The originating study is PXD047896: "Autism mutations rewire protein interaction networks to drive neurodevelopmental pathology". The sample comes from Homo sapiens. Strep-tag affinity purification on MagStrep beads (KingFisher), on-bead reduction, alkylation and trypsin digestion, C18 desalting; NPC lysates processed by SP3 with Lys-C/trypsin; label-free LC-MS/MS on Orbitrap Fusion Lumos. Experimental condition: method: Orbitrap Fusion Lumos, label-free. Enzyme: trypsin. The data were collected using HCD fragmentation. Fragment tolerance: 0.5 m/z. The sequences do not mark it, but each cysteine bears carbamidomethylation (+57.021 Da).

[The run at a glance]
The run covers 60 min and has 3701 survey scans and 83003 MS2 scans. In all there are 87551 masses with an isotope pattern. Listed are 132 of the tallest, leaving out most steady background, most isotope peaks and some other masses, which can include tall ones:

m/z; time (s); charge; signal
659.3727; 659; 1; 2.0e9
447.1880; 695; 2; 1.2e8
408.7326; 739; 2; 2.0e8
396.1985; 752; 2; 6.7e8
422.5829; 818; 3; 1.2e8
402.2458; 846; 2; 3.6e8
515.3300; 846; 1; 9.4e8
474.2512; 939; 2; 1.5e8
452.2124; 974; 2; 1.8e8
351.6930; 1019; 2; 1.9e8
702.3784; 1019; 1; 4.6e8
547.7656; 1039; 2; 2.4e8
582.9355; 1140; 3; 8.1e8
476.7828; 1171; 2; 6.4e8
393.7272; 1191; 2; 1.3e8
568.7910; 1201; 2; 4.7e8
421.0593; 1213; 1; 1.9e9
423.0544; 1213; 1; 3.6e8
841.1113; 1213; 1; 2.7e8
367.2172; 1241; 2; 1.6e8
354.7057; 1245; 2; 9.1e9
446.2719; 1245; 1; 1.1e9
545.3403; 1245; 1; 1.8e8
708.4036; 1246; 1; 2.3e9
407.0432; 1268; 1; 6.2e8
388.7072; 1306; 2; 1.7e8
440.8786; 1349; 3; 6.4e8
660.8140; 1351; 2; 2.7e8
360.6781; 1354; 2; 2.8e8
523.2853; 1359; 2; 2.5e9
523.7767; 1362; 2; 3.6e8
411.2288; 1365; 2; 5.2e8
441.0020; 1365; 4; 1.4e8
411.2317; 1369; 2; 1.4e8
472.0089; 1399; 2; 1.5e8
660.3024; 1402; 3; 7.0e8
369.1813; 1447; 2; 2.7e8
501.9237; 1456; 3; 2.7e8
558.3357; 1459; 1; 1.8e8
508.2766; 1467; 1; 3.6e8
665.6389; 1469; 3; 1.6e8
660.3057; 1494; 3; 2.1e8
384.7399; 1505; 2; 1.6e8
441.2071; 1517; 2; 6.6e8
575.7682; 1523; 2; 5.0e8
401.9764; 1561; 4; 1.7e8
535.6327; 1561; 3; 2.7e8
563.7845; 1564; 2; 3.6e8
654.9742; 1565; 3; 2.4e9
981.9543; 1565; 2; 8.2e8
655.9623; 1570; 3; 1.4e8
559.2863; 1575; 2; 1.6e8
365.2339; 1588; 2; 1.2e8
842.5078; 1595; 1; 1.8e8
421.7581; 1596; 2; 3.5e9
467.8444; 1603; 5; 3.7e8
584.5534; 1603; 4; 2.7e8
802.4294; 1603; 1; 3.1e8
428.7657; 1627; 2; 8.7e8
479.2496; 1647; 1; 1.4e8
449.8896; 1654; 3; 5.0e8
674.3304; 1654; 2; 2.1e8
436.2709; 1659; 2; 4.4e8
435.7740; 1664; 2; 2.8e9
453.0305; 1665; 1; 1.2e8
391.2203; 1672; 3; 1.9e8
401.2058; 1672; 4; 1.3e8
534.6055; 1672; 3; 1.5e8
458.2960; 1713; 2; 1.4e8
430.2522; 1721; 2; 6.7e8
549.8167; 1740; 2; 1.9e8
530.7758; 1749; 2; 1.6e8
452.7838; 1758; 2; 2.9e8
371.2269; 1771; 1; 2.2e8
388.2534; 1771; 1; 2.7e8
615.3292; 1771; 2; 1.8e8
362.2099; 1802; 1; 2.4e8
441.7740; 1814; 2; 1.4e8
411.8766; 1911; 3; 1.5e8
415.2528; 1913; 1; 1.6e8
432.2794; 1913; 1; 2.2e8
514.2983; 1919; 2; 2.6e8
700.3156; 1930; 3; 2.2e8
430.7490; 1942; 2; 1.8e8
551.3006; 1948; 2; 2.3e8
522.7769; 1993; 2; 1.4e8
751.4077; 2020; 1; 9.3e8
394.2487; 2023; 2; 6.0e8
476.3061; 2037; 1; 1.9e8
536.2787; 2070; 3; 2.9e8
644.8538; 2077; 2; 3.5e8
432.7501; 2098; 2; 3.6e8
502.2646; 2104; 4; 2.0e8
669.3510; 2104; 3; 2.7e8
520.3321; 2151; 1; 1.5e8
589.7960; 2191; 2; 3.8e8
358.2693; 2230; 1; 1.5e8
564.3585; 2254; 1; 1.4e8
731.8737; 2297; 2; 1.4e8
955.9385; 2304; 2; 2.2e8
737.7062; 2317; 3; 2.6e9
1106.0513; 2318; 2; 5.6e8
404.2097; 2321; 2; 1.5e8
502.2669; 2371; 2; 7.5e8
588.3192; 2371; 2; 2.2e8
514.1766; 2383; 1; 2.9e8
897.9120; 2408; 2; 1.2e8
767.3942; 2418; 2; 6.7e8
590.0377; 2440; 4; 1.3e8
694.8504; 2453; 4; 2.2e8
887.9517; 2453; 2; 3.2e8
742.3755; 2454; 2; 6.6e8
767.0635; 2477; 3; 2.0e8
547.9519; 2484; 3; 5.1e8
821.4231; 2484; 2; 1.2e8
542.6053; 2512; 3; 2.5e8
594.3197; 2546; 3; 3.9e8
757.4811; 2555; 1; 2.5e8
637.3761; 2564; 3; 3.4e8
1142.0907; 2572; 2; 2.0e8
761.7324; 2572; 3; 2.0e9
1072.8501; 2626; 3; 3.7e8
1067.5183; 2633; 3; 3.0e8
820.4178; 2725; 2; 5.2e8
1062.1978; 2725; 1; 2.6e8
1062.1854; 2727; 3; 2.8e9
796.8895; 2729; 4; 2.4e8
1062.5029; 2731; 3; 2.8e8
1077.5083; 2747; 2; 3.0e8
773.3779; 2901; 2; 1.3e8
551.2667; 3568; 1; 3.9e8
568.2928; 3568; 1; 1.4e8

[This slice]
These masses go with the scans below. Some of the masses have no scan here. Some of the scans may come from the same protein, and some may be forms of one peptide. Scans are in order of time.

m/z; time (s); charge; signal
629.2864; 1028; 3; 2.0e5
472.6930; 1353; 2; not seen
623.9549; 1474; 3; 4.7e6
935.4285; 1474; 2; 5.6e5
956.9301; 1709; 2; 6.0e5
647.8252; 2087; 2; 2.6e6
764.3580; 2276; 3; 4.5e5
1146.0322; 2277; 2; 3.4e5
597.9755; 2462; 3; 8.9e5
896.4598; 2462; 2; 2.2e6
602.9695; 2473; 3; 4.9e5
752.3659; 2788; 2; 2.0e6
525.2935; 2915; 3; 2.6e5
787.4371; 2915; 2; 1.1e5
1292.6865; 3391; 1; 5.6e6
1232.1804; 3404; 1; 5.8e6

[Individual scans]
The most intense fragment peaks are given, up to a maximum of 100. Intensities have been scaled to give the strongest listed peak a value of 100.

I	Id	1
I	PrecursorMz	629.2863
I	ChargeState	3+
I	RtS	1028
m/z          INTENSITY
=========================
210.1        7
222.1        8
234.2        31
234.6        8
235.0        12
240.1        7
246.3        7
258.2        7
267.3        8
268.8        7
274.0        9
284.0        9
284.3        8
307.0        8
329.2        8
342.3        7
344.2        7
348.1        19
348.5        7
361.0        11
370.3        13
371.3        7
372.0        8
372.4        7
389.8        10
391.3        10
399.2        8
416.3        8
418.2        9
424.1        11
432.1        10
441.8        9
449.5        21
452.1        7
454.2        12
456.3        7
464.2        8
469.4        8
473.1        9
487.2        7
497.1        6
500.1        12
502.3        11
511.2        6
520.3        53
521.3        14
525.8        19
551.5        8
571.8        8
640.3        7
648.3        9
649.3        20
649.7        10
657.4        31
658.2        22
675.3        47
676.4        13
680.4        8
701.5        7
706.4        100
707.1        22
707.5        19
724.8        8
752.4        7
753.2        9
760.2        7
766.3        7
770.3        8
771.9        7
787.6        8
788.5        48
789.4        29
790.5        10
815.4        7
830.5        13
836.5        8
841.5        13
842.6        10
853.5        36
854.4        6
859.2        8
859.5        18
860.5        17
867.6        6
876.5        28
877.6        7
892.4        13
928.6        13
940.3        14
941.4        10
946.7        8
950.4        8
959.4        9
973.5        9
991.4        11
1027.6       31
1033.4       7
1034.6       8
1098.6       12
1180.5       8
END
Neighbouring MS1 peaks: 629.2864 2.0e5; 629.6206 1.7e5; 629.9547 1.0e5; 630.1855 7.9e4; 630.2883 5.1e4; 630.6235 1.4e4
Sequences that fit:
1. GKGEDSTLASSM(ox)GEATNSK, almost certain
Protein: Helicase ARIP4 (RAD54L2, Q9Y4B4)
Fragment assignments: 234.2 y2; 348.1 y3; 487.2 b5; 502.3 y5-H2O; 520.3 y5; 521.3 y5 iso1; 649.3 y6; 675.3 b7; 676.4 b7 iso1; 706.4 y7; 788.5 b8; 789.4 b8 iso1; 836.5 y8-NH3; 853.5 y8; 854.4 y8 iso1; 859.5 b9; 940.3 y9; 941.4 y9 iso1; 1027.6 y10; 1033.4 b11; 1098.6 y11; 1180.5 b12

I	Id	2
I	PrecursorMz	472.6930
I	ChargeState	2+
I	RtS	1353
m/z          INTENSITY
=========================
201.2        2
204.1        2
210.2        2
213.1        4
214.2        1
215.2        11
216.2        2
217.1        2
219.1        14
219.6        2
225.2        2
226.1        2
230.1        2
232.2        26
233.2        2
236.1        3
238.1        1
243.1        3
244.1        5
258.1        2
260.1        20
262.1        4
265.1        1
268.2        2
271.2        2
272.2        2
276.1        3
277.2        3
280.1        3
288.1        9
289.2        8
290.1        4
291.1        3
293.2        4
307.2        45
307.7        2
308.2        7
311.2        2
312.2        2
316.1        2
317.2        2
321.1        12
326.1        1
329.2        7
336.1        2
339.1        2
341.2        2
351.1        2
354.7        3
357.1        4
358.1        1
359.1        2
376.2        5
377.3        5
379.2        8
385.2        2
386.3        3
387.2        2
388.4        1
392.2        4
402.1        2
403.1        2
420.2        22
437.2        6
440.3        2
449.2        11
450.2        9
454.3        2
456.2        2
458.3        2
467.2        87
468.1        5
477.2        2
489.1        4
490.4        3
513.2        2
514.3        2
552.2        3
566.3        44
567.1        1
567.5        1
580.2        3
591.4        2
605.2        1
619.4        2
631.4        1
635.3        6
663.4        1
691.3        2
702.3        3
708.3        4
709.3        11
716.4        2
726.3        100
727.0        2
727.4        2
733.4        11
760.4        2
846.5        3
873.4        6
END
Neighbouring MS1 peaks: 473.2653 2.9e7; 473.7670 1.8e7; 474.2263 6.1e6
Sequences that fit:
1. AFCVCCK, almost certain
Protein: Helicase ARIP4 (RAD54L2, Q9Y4B4)
Fragment assignments: 201.2 b2-H2O; 219.1 b2; 307.2 y2; 379.2 b3; 437.2 y6(2+); 449.2 y3-H2O; 467.2 y3; 468.1 y3 iso1; 566.3 y4; 567.1 y4 iso1; 708.3 y5-H2O; 709.3 y5-NH3; 726.3 y5; 873.4 y6

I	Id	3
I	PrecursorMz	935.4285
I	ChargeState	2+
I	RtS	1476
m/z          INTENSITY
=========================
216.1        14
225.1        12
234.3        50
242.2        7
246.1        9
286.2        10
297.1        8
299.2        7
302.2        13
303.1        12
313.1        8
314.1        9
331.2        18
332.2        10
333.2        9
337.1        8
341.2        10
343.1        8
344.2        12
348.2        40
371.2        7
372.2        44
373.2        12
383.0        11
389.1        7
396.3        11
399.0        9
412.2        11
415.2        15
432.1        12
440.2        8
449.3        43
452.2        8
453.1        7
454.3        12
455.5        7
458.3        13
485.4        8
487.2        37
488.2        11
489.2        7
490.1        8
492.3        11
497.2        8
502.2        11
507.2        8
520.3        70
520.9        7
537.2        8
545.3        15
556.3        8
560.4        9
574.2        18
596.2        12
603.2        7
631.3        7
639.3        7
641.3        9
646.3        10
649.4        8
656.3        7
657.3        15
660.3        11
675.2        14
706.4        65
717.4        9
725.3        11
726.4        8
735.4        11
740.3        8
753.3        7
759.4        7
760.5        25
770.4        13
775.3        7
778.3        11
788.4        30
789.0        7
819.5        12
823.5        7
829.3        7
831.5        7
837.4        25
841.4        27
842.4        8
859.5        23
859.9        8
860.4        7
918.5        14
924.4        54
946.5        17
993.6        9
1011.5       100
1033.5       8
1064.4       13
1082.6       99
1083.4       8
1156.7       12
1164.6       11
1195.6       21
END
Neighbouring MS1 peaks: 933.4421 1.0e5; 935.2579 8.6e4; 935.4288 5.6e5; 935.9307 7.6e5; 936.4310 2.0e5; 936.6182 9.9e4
Against scan 1, this peptide measures about 15.99 Da lighter. Shared peaks include scan 1's b8, b9, b11, y2, y3, y5, y6 and y7. Shifted by that mass: that scan's b12 to 1164.6, y8 to 837.4, y9 to 924.4, y10 to 1011.5, y11 to 1082.6.
Sequences that fit:
1. GKGEDSTLASSMGEATNSK, almost certain
Protein: Helicase ARIP4 (RAD54L2, Q9Y4B4)
Fragment assignments: 216.1 y2-H2O; 225.1 b3-H2O; 234.3 y2; 331.2 y3-NH3; 344.2 a4; 348.2 y3; 372.2 b4; 373.2 b4 iso1; 449.3 y4; 487.2 b5; 488.2 b5 iso1; 520.3 y5; 556.3 b6-H2O; 574.2 b6; 631.3 y6-H2O; 649.4 y6; 657.3 b7-H2O; 675.2 b7; 706.4 y7; 760.5 a8; 770.4 b8-H2O; 788.4 b8; 831.5 a9; 837.4 y8; 841.4 b9-H2O; 859.5 b9; 918.5 a10; 924.4 y9; 946.5 b10; 1011.5 y10; 1033.5 b11; 1082.6 y11; 1083.4 y11 iso1; 1164.6 b12; 1195.6 y12

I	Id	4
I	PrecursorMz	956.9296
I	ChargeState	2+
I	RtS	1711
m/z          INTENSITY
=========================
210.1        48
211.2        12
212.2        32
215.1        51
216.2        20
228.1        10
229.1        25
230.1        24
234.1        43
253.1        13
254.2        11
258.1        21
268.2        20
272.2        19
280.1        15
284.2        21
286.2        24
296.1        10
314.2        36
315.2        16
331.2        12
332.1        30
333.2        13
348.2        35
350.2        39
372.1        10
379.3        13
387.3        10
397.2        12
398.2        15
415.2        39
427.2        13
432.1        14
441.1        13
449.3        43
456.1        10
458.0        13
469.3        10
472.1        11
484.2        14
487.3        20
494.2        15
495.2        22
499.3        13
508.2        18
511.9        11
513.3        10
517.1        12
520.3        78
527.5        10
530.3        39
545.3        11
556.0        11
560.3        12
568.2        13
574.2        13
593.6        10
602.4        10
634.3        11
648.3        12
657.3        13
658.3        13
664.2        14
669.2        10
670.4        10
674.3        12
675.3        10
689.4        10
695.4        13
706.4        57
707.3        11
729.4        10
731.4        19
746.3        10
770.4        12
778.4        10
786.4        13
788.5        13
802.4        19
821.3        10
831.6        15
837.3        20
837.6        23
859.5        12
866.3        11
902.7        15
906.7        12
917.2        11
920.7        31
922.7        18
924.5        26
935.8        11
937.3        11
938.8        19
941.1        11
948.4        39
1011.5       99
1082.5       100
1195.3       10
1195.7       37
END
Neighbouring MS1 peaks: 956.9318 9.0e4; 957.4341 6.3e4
Relative to scan 3, the neutral mass is about 43.00 Da heavier. The peaks in common include scan 3's y4, y5, y7, y8, y9, y10, y11 and y12. Moved by the same mass: that scan's b4 to 415.2, b5 to 530.3.
Sequences that fit:
1. (carb)-GKGEDSTLASSMGEATNSK, more likely than not
Protein: Helicase ARIP4 (RAD54L2, Q9Y4B4), if the peptide is right
Fragment assignments: 212.2 b2-NH3; 229.1 b2; 234.1 y2; 268.2 b3-H2O; 286.2 b3; 331.2 y3-NH3; 348.2 y3; 397.2 b4-H2O; 398.2 b4-NH3; 415.2 b4; 449.3 y4; 513.3 b5-NH3; 520.3 y5; 530.3 b5; 706.4 y7; 707.3 y7 iso1; 837.3 y8; 924.5 y9; 1011.5 y10; 1082.5 y11; 1195.7 y12

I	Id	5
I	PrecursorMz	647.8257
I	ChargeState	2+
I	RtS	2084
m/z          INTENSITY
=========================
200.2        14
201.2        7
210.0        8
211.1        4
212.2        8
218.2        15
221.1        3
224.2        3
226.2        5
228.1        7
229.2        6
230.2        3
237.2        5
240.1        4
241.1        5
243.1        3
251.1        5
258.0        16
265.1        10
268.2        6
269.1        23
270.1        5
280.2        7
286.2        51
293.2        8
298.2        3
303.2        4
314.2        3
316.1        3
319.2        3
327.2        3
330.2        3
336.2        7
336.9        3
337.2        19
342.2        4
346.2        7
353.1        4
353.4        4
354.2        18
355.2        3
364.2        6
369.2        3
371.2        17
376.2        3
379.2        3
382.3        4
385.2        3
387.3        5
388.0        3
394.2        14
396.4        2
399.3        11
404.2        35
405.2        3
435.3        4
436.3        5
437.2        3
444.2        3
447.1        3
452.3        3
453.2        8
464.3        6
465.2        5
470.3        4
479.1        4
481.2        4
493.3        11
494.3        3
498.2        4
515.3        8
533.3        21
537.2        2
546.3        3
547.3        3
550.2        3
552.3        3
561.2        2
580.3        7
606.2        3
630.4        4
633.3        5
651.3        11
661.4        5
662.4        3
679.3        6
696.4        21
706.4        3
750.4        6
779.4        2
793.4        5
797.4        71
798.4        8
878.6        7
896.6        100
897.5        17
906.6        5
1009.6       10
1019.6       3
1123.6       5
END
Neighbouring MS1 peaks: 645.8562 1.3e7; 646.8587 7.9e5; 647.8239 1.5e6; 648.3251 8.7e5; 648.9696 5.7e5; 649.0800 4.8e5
Sequences that fit:
1. GNNIVTYEWAK, almost certain
Protein: Helicase ARIP4 (RAD54L2, Q9Y4B4)
Fragment assignments: 200.2 y2-H2O; 218.2 y2; 258.0 a3; 268.2 b3-H2O; 269.1 b3-NH3; 286.2 b3; 371.2 a4; 382.3 b4-NH3; 387.3 y3-NH3; 399.3 b4; 404.2 y3; 405.2 y3 iso1; 498.2 b5; 515.3 y4-H2O; 533.3 y4; 679.3 y5-NH3; 696.4 y5; 779.4 y6-H2O; 797.4 y6; 798.4 y6 iso1; 878.6 y7-H2O; 896.6 y7; 897.5 y7 iso1; 1009.6 y8; 1123.6 y9

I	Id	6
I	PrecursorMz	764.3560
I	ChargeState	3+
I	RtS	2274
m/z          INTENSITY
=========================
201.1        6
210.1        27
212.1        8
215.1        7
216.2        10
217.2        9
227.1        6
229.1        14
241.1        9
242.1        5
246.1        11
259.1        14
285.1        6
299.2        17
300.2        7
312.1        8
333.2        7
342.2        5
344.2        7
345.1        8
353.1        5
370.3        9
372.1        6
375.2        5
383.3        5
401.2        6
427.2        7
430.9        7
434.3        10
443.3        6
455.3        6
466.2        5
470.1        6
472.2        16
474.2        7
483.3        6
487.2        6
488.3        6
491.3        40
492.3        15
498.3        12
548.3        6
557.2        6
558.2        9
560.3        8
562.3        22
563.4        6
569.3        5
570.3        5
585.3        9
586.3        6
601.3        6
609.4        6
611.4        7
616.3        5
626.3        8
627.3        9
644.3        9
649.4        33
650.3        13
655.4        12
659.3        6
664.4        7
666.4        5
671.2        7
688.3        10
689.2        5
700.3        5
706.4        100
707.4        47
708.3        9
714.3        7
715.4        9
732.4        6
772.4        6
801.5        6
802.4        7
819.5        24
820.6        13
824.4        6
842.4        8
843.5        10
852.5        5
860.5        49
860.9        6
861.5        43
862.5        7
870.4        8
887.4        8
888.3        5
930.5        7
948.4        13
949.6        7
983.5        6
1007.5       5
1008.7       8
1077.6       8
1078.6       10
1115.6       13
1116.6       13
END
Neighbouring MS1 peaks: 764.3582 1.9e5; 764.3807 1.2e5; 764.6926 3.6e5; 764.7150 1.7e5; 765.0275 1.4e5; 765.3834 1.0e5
Sequences that fit:
1. ESLANEQDLDVEELGSAGTSAR, almost certain
Protein: Helicase ARIP4 (RAD54L2, Q9Y4B4)
Fragment assignments: 229.1 y2-NH3; 246.1 y2; 312.1 b3-H2O; 333.2 y3; 401.2 b4; 434.3 y4; 474.2 y5-NH3; 491.3 y5; 492.3 y5 iso1; 498.3 b5-NH3; 562.3 y6; 563.4 y6 iso1; 626.3 b6-H2O; 627.3 b6-NH3; 644.3 b6; 649.4 y7; 650.3 y7 iso1; 688.3 y8-H2O; 689.2 y8-H2O iso1; 706.4 y8; 707.4 y8 iso1; 772.4 b7; 819.5 y9; 820.6 y9 iso1; 824.4 y16(2+); 870.4 b8-NH3; 887.4 b8; 888.3 b8 iso1; 930.5 y10-H2O; 948.4 y10; 949.6 y10 iso1; 983.5 b9-NH3; 1077.6 y11; 1115.6 b10

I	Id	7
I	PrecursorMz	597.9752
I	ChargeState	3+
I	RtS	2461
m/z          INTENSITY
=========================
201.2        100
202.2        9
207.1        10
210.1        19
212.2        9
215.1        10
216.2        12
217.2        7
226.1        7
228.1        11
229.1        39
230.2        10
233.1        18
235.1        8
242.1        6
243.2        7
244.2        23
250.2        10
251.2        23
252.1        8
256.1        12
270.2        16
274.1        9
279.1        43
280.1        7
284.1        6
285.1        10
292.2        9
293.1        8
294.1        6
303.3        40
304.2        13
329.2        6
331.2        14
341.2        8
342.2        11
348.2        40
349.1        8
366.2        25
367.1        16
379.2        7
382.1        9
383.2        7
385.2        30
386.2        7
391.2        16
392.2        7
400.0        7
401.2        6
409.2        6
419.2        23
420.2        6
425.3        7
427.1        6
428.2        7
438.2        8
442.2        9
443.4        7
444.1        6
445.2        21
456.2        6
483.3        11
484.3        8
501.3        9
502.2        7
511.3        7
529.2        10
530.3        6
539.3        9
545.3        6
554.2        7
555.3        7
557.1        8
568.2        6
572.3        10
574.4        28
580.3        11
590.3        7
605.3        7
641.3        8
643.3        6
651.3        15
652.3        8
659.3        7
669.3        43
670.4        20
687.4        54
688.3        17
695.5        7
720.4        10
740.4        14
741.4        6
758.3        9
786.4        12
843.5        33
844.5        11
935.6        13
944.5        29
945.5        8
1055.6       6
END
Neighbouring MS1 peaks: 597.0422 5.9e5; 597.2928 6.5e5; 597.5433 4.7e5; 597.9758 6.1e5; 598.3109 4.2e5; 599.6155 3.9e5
Sequences that fit:
1. DLLTNYQTGVLENSPK, almost certain
Protein: Helicase ARIP4 (RAD54L2, Q9Y4B4)
Fragment assignments: 201.2 a2; 229.1 b2; 244.2 y2; 331.2 y3; 342.2 b3; 425.3 b4-H2O; 445.2 y4; 539.3 b5-H2O; 574.4 y5; 687.4 y6; 688.3 y6 iso1; 720.4 b6; 786.4 y7; 843.5 y8; 844.5 y8 iso1; 944.5 y9; 945.5 y9 iso1; 1055.6 y10-NH3

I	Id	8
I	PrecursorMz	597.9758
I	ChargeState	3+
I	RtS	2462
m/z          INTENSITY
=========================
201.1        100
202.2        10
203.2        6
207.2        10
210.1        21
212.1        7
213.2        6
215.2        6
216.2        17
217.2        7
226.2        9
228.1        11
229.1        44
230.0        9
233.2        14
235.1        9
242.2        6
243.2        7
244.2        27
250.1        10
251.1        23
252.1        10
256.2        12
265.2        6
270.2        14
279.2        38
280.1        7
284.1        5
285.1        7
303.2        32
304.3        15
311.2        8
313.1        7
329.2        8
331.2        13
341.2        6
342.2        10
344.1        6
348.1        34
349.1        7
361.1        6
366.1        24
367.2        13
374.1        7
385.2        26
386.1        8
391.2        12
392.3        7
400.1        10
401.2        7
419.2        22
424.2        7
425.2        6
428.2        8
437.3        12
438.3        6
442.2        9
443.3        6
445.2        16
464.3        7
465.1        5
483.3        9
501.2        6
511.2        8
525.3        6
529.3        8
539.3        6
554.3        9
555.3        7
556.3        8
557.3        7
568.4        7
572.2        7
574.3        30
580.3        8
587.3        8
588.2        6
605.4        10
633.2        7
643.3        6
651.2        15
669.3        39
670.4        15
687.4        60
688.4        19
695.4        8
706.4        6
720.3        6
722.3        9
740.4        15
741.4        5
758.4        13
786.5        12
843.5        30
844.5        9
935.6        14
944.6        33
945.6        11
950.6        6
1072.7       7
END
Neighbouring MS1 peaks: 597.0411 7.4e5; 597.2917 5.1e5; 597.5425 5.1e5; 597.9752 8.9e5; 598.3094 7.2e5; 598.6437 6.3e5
Same precursor as scan 7 and at about the same time. Shared peaks include that scan's y2, y3, y4, y5, y6, y7, y8 and y9.
Sequences that fit:
1. DLLTNYQTGVLENSPK, almost certain
Protein: Helicase ARIP4 (RAD54L2, Q9Y4B4)
Fragment assignments: 201.1 a2; 226.2 y2-H2O; 229.1 b2; 244.2 y2; 279.2 b5(2+); 331.2 y3; 342.2 b3; 428.2 y4-NH3; 445.2 y4; 539.3 b5-H2O; 556.3 y5-H2O; 574.3 y5; 687.4 y6; 688.4 y6 iso1; 786.5 y7; 843.5 y8; 844.5 y8 iso1; 944.6 y9; 945.6 y9 iso1; 1072.7 y10

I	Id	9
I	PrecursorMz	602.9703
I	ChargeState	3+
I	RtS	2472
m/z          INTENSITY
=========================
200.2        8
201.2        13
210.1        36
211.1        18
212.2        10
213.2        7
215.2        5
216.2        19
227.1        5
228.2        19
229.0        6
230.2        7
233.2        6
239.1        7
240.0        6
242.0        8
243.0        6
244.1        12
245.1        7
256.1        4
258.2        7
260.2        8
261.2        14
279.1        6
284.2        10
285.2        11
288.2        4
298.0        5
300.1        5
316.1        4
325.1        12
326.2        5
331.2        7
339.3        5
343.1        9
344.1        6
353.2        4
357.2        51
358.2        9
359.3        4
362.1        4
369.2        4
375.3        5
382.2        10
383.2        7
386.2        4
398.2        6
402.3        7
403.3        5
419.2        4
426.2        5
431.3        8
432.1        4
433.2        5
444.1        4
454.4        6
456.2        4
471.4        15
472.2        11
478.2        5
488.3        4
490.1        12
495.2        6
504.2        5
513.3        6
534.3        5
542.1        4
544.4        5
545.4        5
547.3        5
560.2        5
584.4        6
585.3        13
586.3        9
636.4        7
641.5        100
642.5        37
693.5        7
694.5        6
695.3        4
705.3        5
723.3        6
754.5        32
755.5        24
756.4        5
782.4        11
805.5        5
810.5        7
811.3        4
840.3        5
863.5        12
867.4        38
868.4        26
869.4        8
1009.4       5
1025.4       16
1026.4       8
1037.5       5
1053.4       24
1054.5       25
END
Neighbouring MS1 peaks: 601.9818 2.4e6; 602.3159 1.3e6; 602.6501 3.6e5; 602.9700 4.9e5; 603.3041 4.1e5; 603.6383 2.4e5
Sequences that fit:
1. FRDCGSSGWLGLNPLK, almost certain
Protein: Helicase ARIP4 (RAD54L2, Q9Y4B4)
Fragment assignments: 210.1 b3(2+); 260.2 y2; 339.3 y3-H2O; 357.2 y3; 358.2 y3 iso1; 402.3 b3-NH3; 419.2 b3; 471.4 y4; 584.4 y5; 636.4 b5; 641.5 y6; 642.5 y6 iso1; 705.3 b6-H2O; 723.3 b6; 754.5 y7; 810.5 b7; 811.3 b7 iso1; 867.4 b8; 868.4 b8 iso1; 1053.4 b9

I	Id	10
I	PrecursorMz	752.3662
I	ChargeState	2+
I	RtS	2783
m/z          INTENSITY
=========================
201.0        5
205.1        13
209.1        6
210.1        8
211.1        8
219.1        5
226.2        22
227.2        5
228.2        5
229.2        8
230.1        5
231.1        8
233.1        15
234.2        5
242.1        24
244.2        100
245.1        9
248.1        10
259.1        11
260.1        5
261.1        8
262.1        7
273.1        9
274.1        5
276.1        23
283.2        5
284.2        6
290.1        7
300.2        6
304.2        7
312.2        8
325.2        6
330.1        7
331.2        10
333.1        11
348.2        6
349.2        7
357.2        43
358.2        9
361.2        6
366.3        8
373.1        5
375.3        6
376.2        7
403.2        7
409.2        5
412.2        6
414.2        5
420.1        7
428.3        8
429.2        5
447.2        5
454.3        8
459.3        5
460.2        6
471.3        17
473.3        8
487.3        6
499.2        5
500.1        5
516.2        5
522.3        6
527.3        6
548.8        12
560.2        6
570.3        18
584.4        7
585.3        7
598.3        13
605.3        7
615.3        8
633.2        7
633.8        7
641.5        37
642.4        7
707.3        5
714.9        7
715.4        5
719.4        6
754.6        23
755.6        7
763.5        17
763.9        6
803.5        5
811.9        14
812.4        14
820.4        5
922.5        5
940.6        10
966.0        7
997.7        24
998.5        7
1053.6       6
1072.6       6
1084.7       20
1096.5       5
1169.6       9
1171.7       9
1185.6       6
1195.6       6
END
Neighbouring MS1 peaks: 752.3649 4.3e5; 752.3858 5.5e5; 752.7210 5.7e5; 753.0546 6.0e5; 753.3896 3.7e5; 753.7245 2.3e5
Against scan 9, the neutral mass is about 303.17 Da lighter. The peaks in common include that scan's y3, y4, y5, y6 and y7. Shifted by that mass: that scan's b5 to 333.1 (b3 here), b6 to 420.1 (b4 here).
Sequences that fit:
1. DCGSSGWLGLNPLK, almost certain
Protein: Helicase ARIP4 (RAD54L2, Q9Y4B4)
Fragment assignments: 242.1 y2-H2O; 248.1 a2; 259.1 b2-NH3; 276.1 b2; 333.1 b3; 357.2 y3; 358.2 y3 iso1; 420.1 b4; 454.3 y4-NH3; 471.3 y4; 584.4 y5; 641.5 y6; 642.4 y6 iso1; 754.6 y7; 755.6 y7 iso1; 940.6 y8; 997.7 y9; 998.5 y9 iso1; 1084.7 y10; 1171.7 y11

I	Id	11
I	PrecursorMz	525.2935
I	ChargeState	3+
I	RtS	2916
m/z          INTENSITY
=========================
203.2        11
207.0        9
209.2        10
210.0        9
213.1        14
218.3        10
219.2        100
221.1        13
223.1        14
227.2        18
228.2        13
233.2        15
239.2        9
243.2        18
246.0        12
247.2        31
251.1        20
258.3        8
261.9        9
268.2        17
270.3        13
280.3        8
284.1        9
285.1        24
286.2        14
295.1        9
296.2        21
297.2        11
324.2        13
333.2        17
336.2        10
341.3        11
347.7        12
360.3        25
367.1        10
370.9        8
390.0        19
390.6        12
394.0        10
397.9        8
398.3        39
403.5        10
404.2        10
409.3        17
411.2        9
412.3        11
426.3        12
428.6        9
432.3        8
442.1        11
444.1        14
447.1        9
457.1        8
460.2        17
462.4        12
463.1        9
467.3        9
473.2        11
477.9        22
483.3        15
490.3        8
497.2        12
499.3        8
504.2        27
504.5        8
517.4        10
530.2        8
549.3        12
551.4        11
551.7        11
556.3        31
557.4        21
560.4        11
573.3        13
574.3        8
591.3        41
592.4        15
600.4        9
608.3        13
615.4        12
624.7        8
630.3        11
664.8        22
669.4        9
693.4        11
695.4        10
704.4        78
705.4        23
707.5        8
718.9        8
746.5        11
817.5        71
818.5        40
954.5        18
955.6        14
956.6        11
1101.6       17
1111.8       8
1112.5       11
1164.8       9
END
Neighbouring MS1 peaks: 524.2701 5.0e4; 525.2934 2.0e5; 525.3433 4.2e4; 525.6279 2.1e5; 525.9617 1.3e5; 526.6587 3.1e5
Sequences that fit:
1. M(ox)VLLFHLIEESVK, almost certain
Protein: Helicase ARIP4 (RAD54L2, Q9Y4B4)
Fragment assignments: 219.2 a2; 247.2 b2; 333.2 y3; 360.3 b3; 409.3 y7(2+); 477.9 y8(2+); 551.4 y9(2+); 573.3 y5-H2O; 591.3 y5; 592.4 y5 iso1; 664.8 b11(2+) or y11(2+); 704.4 y6; 705.4 y6 iso1; 817.5 y7; 818.5 y7 iso1; 954.5 y8; 955.6 y8 iso1; 1101.6 y9; 1112.5 b9

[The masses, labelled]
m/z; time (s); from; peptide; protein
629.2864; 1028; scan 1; GKGEDSTLASSM(ox)GEATNSK; RAD54L2
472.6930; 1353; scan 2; AFCVCCK; RAD54L2
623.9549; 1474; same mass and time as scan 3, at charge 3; GKGEDSTLASSMGEATNSK; RAD54L2
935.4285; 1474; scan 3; GKGEDSTLASSMGEATNSK; RAD54L2
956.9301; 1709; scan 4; (carb)-GKGEDSTLASSMGEATNSK (uncertain); RAD54L2, if the peptide is right
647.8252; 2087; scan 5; GNNIVTYEWAK; RAD54L2
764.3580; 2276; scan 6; ESLANEQDLDVEELGSAGTSAR; RAD54L2
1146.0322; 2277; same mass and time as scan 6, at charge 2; ESLANEQDLDVEELGSAGTSAR; RAD54L2
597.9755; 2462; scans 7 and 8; DLLTNYQTGVLENSPK; RAD54L2
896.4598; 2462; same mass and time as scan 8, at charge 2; DLLTNYQTGVLENSPK; RAD54L2
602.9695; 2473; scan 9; FRDCGSSGWLGLNPLK; RAD54L2
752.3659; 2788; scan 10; DCGSSGWLGLNPLK; RAD54L2
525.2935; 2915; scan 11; M(ox)VLLFHLIEESVK; RAD54L2
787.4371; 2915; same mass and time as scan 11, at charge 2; M(ox)VLLFHLIEESVK; RAD54L2
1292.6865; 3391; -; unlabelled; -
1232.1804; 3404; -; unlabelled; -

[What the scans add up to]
- Scans 1, 2, 3, 5, 6, 7, 8, 9, 10 and 11: 8 peptides of Helicase ARIP4 (RAD54L2, Q9Y4B4). These scans cover residues 598-620, 635-656, 664-682 and 696-735 of its 1467 residues. Scan 4 may belong here too.